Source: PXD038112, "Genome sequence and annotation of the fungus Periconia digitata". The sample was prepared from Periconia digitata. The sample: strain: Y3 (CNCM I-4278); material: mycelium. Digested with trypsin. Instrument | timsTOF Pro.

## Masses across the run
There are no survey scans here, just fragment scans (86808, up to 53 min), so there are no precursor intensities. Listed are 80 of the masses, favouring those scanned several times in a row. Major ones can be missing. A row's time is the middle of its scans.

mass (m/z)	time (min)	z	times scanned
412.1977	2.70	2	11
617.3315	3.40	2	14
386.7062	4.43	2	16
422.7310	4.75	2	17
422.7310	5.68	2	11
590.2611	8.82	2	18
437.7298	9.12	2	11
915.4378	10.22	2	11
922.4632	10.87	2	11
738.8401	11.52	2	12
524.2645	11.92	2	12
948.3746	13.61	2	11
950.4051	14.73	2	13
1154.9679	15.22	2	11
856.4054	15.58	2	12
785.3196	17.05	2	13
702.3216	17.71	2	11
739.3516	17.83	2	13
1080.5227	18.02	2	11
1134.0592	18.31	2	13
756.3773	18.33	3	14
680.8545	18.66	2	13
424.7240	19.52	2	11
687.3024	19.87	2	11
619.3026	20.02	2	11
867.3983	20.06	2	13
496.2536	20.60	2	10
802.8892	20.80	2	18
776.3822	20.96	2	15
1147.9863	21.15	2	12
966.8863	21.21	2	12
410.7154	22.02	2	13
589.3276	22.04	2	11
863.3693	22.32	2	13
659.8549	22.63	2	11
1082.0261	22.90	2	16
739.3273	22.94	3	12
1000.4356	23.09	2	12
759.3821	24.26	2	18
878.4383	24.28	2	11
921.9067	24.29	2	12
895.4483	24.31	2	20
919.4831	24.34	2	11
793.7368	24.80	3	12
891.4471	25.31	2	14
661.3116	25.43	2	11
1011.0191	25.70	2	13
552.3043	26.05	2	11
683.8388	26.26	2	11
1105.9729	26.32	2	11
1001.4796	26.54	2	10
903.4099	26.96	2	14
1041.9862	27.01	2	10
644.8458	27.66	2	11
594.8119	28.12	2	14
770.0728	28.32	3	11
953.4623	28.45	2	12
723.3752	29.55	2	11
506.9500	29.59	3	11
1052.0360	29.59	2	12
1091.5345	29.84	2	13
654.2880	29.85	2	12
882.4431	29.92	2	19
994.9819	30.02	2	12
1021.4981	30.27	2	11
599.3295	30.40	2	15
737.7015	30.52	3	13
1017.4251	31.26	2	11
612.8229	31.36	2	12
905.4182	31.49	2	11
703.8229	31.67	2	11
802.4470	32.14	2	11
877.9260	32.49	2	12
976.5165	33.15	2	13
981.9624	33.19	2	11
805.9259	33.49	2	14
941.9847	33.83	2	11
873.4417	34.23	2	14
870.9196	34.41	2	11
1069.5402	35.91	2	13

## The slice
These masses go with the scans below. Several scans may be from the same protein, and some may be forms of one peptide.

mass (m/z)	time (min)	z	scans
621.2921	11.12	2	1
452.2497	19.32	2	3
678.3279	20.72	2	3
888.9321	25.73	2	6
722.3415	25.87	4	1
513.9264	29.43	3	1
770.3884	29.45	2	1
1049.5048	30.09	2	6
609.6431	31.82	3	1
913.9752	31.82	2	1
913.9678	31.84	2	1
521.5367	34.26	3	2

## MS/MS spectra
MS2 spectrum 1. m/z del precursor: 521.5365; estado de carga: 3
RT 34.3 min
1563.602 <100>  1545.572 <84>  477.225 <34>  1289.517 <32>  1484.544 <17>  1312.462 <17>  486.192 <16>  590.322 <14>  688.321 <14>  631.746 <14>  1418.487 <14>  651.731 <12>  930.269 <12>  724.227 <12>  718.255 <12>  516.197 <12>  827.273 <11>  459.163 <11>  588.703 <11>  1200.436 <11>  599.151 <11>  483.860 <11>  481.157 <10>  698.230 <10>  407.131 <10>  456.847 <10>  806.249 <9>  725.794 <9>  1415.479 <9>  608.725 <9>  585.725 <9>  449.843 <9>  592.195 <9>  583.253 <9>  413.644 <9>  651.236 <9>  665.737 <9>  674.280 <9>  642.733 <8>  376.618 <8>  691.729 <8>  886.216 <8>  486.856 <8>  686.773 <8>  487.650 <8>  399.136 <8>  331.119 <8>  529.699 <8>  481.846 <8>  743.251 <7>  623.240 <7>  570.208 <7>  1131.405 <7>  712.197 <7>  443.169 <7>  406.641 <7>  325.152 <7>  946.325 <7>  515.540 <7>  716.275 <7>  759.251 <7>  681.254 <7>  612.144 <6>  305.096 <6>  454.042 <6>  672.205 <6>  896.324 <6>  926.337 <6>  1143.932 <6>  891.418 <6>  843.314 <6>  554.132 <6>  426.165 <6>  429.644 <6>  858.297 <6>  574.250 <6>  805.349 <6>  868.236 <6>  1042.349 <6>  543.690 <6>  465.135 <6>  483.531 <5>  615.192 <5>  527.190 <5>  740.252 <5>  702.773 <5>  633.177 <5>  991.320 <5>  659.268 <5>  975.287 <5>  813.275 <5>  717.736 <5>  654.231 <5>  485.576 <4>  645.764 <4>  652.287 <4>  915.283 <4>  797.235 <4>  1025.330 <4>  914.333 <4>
Proposed sequence: DGTTMLWDLNESK with an iron(III) ion in place of three protons (+52.911 Da) (unlocalised)
Conf.: 25%
Interpreted peaks:
477.23: y4
1289.52: y10
1312.46: b11-NH3
590.32: y5
1200.44: b10
585.73: y9-H2O(2+)
686.77: y11-H2O(2+)
515.54: p-H2O(3+)
926.34: y7-H2O
805.35: b7
740.25: y6-H2O

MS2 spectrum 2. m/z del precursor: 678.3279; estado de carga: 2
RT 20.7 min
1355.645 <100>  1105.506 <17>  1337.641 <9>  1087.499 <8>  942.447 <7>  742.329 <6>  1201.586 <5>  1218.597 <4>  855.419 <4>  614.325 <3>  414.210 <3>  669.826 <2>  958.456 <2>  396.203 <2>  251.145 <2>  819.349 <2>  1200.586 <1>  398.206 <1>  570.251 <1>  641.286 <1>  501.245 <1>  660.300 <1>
Proposed sequence: HLYSLTAGDEIH
Conf.: 99%
Interpreted peaks:
1355.65: p
1105.51: y10
1087.50: b10
942.45: y9
742.33: y7
1218.60: y11
855.42: y8
614.33: b5
414.21: b3
669.83: p-NH3(2+)
958.46: b9
396.20: b3-H2O
251.15: b2
1200.59: b11
398.21: y3
570.25: y5
641.29: y6
501.25: b4

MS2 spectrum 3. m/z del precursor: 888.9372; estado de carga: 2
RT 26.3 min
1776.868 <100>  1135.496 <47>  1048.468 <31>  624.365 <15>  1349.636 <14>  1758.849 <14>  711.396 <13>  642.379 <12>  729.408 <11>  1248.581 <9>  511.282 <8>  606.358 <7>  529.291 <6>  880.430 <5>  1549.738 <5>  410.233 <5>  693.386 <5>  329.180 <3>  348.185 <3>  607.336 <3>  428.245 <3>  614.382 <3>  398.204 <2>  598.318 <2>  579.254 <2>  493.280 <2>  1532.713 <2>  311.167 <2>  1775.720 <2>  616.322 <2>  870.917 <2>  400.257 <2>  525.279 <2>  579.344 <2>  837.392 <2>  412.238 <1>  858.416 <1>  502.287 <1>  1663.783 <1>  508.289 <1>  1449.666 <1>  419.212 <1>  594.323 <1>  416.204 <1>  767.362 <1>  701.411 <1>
Proposed sequence: INTVTISPDGSLC[Carbamidomethyl]ASGGK
Conf.: 99%
Interpreted peaks:
1776.87: p
1135.50: y12
1048.47: y11
624.37: b6-H2O
1349.64: y14
711.40: b7-H2O
642.38: b6
729.41: b7
1248.58: y13
511.28: b5-H2O
529.29: b5
880.43: p-NH3(2+)
1549.74: y16
410.23: b4-H2O
329.18: b3
348.19: y4
428.25: b4
614.38: a6
579.25: y6
1532.71: y16-NH3
311.17: b3-H2O
1663.78: y17
701.41: a7

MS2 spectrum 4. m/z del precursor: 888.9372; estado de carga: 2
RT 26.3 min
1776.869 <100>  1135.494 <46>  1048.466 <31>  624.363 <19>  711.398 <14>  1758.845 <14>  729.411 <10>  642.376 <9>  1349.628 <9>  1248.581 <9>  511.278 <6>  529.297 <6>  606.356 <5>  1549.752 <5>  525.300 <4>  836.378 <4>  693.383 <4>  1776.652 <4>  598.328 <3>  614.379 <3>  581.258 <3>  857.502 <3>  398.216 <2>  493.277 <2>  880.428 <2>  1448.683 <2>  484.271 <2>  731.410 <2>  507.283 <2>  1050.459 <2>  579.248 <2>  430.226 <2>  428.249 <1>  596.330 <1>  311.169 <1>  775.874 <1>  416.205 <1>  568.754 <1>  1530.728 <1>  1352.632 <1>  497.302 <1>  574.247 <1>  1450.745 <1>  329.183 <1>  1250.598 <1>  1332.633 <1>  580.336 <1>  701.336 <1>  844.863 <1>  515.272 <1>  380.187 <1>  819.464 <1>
The same precursor as scan 3 and at about the same time. Recurring here: that scan's b6, b7, y6, y11, y12, y13, y14 and y16.
Proposed sequence: INTVTISPDGSLC[Carbamidomethyl]ASGGK
Conf.: 90%
Interpreted peaks:
1776.87: p
1135.49: y12
1048.47: y11
624.36: b6-H2O
711.40: b7-H2O
729.41: b7
642.38: b6
1349.63: y14
1248.58: y13
511.28: b5-H2O
529.30: b5
1549.75: y16
836.38: y9
614.38: a6
880.43: p-NH3(2+)
1448.68: y15
579.25: y6
428.25: b4
311.17: b3-H2O
329.18: b3

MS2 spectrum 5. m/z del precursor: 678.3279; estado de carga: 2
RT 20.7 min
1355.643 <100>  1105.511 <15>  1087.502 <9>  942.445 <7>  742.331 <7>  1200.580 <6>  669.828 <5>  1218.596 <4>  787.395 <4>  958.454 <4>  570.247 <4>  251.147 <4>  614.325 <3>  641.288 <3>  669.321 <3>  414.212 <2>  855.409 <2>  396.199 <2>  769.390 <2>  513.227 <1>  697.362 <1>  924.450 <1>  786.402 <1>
The same precursor as scan 2 and at about the same time. The peaks in common include that scan's b11, y5, y6, y7, y8, y9, y10 and y11.
Proposed sequence: HLYSLTAGDEIH
Conf.: 99%
Interpreted peaks:
1355.64: p
1105.51: y10
1087.50: b10
942.45: y9
742.33: y7
1200.58: b11
669.83: p-NH3(2+)
1218.60: y11
958.45: b9
570.25: y5
251.15: b2
614.33: b5
641.29: y6
669.32: p-H2O(2+)
414.21: b3
855.41: y8
396.20: b3-H2O
513.23: y4
697.36: b6-H2O
924.45: y9-H2O
786.40: b7

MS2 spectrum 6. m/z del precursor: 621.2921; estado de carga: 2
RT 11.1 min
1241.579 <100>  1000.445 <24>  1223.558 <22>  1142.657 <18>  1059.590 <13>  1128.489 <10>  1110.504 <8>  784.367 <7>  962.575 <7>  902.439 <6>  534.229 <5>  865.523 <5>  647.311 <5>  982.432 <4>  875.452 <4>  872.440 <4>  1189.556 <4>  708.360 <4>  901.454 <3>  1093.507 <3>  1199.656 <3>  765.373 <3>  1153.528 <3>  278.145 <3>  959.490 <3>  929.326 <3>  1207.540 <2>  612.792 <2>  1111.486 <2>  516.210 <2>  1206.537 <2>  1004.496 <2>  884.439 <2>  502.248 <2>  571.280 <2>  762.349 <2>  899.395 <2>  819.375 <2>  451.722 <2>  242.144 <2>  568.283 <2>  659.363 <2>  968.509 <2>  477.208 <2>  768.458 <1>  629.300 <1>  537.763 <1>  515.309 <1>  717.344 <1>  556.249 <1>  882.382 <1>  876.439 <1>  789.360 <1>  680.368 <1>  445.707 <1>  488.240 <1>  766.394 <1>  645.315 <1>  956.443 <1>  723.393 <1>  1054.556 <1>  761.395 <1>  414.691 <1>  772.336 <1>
Proposed sequence: IQTDHIGHTGY
Conf.: 99%
Interpreted peaks:
1241.58: p
1000.45: y9
1128.49: y10
1110.50: y10-H2O
784.37: y7
902.44: b8
534.23: y5
647.31: y6
982.43: y9-H2O
708.36: b6
765.37: b7
612.79: p-NH3(2+)
1111.49: y10-NH3
516.21: y5-H2O
884.44: b8-H2O
502.25: b9(2+)
899.40: y8
451.72: b8(2+)
242.14: b2
477.21: y4
629.30: y6-H2O
556.25: y10-NH3(2+)
680.37: a6

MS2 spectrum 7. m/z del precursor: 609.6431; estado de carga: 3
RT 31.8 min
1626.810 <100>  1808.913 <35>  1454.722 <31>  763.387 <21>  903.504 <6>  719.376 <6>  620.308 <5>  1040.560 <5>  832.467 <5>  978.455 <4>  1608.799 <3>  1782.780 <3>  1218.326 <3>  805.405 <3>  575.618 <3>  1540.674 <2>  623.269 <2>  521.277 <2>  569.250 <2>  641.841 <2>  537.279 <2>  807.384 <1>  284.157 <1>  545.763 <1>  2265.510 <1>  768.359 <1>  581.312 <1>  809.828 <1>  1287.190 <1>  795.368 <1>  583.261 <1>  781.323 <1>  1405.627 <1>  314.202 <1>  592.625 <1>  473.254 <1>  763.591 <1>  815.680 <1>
Proposed sequence: SLTAGDEIHALVFSPNR
Conf.: 99%
Interpreted peaks:
1626.81: y15
1454.72: y13
763.39: y14(2+)
903.50: y8
719.38: y6
620.31: y5
1040.56: y9
832.47: y7
1608.80: y15-H2O
805.41: y15-NH3(2+)
641.84: y11(2+)
284.16: b3-H2O
473.25: y4

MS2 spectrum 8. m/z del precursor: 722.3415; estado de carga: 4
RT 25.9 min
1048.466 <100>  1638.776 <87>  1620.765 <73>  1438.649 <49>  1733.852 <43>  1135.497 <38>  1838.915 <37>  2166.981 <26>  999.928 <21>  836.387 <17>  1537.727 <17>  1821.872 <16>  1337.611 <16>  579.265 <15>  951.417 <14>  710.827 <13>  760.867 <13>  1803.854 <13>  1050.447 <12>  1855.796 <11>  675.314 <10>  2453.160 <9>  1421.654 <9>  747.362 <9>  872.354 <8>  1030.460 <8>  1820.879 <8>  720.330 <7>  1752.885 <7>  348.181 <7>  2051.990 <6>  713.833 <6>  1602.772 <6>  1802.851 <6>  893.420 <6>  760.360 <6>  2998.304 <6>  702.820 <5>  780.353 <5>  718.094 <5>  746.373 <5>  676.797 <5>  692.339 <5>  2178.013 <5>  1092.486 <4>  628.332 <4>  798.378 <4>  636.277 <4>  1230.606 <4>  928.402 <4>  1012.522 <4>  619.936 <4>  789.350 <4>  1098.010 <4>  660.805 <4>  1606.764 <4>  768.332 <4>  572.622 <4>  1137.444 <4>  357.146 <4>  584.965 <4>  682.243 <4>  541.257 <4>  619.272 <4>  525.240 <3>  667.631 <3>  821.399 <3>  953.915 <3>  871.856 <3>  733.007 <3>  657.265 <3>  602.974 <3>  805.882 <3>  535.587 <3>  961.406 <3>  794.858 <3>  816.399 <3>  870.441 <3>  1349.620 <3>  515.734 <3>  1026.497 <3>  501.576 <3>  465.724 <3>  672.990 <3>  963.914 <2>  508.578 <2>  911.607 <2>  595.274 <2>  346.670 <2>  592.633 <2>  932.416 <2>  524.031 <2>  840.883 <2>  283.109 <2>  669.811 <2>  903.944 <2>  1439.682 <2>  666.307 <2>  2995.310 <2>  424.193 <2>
Relative to scan 3, the neutral mass is about 1109.48 Da heavier. Recurring here: that scan's y4, y11, y12 and y14. Moved by the same mass: that scan's b3 to 1438.65 (b13 here), b4 to 1537.73 (b14 here), b5 to 1638.78 (b15 here), b7 to 1838.92 (b17 here).
Proposed sequence: QTDHIGHTGYINTVTISPDGSLC[Carbamidomethyl]ASGGK
Conf.: 90%
Interpreted peaks:
1048.47: y11
1638.78: b15
1620.77: b15-H2O
1438.65: b13
1733.85: b16-H2O
1135.50: y12
1838.92: b17
836.39: y9
1537.73: b14
1821.87: b17-NH3
1337.61: b12
951.42: y10
710.83: b13-H2O(2+)
760.87: b14-NH3(2+)
675.31: y14(2+)
1421.65: b13-NH3
1030.46: y11-H2O
1820.88: b17-H2O
348.18: y4
760.36: b14-H2O(2+)
718.09: p-NH3(4+)
692.34: y7
2178.01: b21-NH3
1092.49: b10-H2O
789.35: b7
1098.01: b21(2+)
660.81: b12-NH3(2+)
1349.62: y14
515.73: y11-H2O(2+)
595.27: b5
346.67: y7(2+)
666.31: y14-H2O(2+)

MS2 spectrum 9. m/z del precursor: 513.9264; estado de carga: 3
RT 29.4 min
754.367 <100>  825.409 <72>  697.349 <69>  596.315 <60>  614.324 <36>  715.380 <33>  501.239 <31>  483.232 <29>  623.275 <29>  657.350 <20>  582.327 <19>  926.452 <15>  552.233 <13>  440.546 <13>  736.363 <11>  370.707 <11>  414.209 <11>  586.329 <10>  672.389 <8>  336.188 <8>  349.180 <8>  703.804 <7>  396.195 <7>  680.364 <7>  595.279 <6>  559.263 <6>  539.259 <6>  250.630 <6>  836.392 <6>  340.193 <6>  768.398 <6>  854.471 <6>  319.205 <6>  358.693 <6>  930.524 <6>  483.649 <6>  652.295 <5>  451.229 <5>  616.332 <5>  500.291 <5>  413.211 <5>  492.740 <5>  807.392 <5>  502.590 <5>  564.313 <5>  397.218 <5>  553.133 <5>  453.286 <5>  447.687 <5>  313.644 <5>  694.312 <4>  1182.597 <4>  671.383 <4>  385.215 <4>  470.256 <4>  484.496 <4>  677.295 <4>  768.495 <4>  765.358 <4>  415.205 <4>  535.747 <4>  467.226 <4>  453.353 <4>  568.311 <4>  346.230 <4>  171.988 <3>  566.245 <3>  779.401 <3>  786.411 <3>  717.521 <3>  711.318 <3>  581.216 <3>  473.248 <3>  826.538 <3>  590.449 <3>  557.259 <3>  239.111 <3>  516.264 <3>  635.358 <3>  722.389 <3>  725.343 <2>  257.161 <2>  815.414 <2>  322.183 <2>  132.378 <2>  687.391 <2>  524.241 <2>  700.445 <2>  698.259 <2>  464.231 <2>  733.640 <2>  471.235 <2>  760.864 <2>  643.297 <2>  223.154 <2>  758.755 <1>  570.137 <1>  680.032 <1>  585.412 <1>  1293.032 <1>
Relative to scan 2, the neutral mass is about 184.12 Da heavier. The peaks in common include scan 2's b3, b4 and b5. Moved by the same mass: scan 2's y3 to 582.33 (y5 here), y5 to 754.37 (y7 here), y6 to 825.41 (y8 here), y7 to 926.45 (y9 here).
Proposed sequence: HLYSLTAGDEIHAL
Conf.: 99%
Interpreted peaks:
754.37: y7
825.41: y8
697.35: y6
596.32: b5-H2O
614.32: b5
715.38: b6
501.24: b4
483.23: b4-H2O
582.33: y5
926.45: y9
736.36: y7-H2O
414.21: b3
586.33: a5
349.18: y6(2+)
340.19: y3
768.40: b7-H2O
451.23: int EIHA
413.21: y8(2+)
807.39: y8-H2O
564.31: y5-H2O
453.29: y4
1182.60: b11-H2O
786.41: b7
473.25: a4
223.15: a2

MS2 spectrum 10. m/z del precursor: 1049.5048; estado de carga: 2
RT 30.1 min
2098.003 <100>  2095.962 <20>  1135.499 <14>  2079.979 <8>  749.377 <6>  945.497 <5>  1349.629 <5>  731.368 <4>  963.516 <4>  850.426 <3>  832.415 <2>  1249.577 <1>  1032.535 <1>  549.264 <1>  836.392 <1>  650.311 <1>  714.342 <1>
Against scan 3, the neutral mass is about 321.14 Da heavier. Shared peaks include that scan's y12 and y14. Moved by the same mass: scan 3's b3 to 650.31 (b6 here), b4 to 749.38 (b7 here), b5 to 850.43 (b8 here), b6 to 963.52 (b9 here).
Proposed sequence: TGYINTVTISPDGSLC[Carbamidomethyl]ASGGK
Conf.: 90%
Interpreted peaks:
2098.00: p
1135.50: y12
749.38: b7
945.50: b9-H2O
1349.63: y14
731.37: b7-H2O
963.52: b9
850.43: b8
832.42: b8-H2O
1032.54: b10-H2O
549.26: b5
836.39: y9
650.31: b6

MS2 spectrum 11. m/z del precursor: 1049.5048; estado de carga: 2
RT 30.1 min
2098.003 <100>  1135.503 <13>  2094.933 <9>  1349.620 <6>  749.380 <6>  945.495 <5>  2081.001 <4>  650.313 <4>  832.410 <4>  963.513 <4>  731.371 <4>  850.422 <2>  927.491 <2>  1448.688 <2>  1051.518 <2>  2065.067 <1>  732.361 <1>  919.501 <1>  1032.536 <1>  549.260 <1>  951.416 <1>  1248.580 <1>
Same precursor as scan 10 and at about the same time. The peaks in common include that scan's b5, b6, b7, b8, b9, y12 and y14.
Proposed sequence: TGYINTVTISPDGSLC[Carbamidomethyl]ASGGK
Conf.: 90%
Interpreted peaks:
2098.00: p
1135.50: y12
1349.62: y14
749.38: b7
945.50: b9-H2O
650.31: b6
832.41: y17(2+)
963.51: b9
731.37: b7-H2O
850.42: b8
1448.69: y15
732.36: b7-NH3
1032.54: b10-H2O
549.26: b5
951.42: y10
1248.58: y13

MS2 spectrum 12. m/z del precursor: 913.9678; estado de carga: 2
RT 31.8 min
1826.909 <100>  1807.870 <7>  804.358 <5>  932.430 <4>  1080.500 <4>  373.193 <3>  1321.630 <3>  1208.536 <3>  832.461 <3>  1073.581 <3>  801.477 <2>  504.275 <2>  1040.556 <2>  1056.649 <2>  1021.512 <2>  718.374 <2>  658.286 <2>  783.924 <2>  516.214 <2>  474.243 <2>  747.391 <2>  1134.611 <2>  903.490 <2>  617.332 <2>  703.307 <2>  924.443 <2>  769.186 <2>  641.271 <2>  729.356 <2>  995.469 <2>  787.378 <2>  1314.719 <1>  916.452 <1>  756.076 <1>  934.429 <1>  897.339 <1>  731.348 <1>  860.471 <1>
The same neutral mass as scan 7, at another charge and at about the same time. Recurring here: scan 7's y7, y8 and y9.
Proposed sequence: SLTAGDEIHALVFSPNR
Conf.: 60%
Interpreted peaks:
832.46: y7
1040.56: y9
903.49: y8
924.44: b9
995.47: b10
787.38: b8

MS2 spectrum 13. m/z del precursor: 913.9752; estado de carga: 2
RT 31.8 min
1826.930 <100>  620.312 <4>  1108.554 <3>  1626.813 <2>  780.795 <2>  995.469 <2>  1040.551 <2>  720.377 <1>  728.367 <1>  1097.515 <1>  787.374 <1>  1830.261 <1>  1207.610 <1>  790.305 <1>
The same neutral mass as scan 7, in a different charge state and at about the same time. Shared peaks include that scan's y5, y9 and y15.
Proposed sequence: SLTAGDEIHALVFSPNR
Conf.: 90%
Interpreted peaks:
1826.93: p
620.31: y5
1108.55: b11
1626.81: y15
995.47: b10
1040.55: y9
787.37: b8
1207.61: b12

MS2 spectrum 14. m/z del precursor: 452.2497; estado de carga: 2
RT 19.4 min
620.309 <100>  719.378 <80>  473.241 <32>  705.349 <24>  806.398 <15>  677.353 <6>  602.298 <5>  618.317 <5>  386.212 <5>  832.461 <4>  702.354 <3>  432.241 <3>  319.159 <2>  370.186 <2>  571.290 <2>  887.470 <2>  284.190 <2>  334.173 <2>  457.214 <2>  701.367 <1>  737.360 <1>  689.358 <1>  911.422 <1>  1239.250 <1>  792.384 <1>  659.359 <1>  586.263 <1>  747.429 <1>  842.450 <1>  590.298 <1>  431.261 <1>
Relative to scan 7, this peptide measures about 923.42 Da lighter. Shared peaks include that scan's y5, y6 and y7.
Proposed sequence: ALVFSPNR
Conf.: 99%
Interpreted peaks:
620.31: y5
719.38: y6
473.24: y4
602.30: y5-H2O
386.21: y3
832.46: y7
702.35: y6-NH3
334.17: int VFS
701.37: y6-H2O
431.26: b4

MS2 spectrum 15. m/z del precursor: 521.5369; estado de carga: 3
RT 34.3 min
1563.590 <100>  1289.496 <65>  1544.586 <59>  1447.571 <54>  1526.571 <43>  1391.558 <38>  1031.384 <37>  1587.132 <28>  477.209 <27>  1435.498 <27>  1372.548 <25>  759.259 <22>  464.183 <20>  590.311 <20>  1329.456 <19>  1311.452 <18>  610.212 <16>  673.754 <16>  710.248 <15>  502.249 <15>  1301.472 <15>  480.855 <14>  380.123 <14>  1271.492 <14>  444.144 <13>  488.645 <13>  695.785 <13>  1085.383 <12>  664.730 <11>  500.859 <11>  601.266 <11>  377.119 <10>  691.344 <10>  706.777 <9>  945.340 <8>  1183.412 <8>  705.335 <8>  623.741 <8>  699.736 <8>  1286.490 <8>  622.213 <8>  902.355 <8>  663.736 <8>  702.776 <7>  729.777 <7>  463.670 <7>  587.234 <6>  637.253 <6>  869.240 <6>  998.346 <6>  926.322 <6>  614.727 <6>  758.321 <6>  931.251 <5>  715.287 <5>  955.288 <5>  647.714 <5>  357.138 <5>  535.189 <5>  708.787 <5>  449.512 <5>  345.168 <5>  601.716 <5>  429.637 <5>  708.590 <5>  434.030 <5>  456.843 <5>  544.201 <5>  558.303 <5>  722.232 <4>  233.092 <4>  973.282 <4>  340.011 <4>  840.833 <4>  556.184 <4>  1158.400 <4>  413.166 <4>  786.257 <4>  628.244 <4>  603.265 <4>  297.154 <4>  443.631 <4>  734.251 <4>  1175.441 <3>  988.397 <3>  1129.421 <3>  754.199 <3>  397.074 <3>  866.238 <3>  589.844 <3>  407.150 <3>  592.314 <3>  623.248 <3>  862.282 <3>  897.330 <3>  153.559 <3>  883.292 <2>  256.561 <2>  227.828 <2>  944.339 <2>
Proposed sequence: DGTTMLWDLNESK, carrying an iron(III) ion in place of three protons (+52.911 Da) at an undetermined site
Conf.: 85%
Interpreted peaks:
1289.50: y10
1447.57: y12
1372.55: y11-H2O
464.18: y11(3+)
590.31: y5
1329.46: b11
1311.45: b11-H2O
1271.49: y10-H2O
695.79: y11(2+)
601.27: b6-H2O
1183.41: b10-NH3
463.67: y7-H2O(2+)
926.32: y7-H2O
715.29: y12-H2O(2+)
955.29: b8-H2O
357.14: b4-H2O
973.28: b8
944.34: y7

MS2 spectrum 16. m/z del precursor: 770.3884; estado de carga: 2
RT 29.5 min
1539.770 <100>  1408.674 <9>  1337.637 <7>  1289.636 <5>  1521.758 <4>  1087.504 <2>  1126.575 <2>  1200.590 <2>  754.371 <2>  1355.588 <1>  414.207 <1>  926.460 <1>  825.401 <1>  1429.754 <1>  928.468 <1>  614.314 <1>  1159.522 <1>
Same neutral mass as scan 9, at another charge and at about the same time. The peaks in common include that scan's b3, y7, y8 and y9.
Proposed sequence: HLYSLTAGDEIHAL
Conf.: 99%
Interpreted peaks:
1539.77: p
1408.67: b13
1337.64: b12
1289.64: y12
1087.50: b10
1126.58: y11
1200.59: b11
754.37: y7
414.21: b3
926.46: y9
825.40: y8

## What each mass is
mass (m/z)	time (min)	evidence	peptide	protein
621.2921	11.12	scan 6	IQTDHIGHTGY	Guanine nucleotide-binding protein subunit beta-like protein (A0A9W4U5K9)
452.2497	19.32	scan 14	ALVFSPNR	Guanine nucleotide-binding protein subunit beta-like protein (A0A9W4U5K9)
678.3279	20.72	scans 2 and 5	HLYSLTAGDEIH	Guanine nucleotide-binding protein subunit beta-like protein (A0A9W4U5K9)
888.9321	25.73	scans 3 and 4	INTVTISPDGSLC[Carbamidomethyl]ASGGK	Guanine nucleotide-binding protein subunit beta-like protein (A0A9W4U5K9)
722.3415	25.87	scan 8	QTDHIGHTGYINTVTISPDGSLC[Carbamidomethyl]ASGGK	Guanine nucleotide-binding protein subunit beta-like protein (A0A9W4U5K9)
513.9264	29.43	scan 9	HLYSLTAGDEIHAL	Guanine nucleotide-binding protein subunit beta-like protein (A0A9W4U5K9)
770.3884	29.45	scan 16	HLYSLTAGDEIHAL	Guanine nucleotide-binding protein subunit beta-like protein (A0A9W4U5K9)
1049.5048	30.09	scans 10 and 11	TGYINTVTISPDGSLC[Carbamidomethyl]ASGGK	Guanine nucleotide-binding protein subunit beta-like protein (A0A9W4U5K9)
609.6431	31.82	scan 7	SLTAGDEIHALVFSPNR	Guanine nucleotide-binding protein subunit beta-like protein (A0A9W4U5K9)
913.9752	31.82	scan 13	SLTAGDEIHALVFSPNR	Guanine nucleotide-binding protein subunit beta-like protein (A0A9W4U5K9)
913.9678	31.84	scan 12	SLTAGDEIHALVFSPNR (uncertain)	Guanine nucleotide-binding protein subunit beta-like protein (A0A9W4U5K9), if the peptide is right
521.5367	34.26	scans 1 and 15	DGTTMLWDLNESK with an iron(III) ion in place of three protons (+52.911 Da) (unlocalised)	Guanine nucleotide-binding protein subunit beta-like protein (A0A9W4U5K9)

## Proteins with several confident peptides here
- Scans 2, 3, 4, 5, 6, 7, 8, 9, 10, 11, 13, 14, 15 and 16: 9 peptides of Guanine nucleotide-binding protein subunit beta-like protein (PDIGIT_LOCUS3301, A0A9W4U5K9). These scans cover residues 184-245 of its 316 residues. Scans 1 and 12 may belong here too.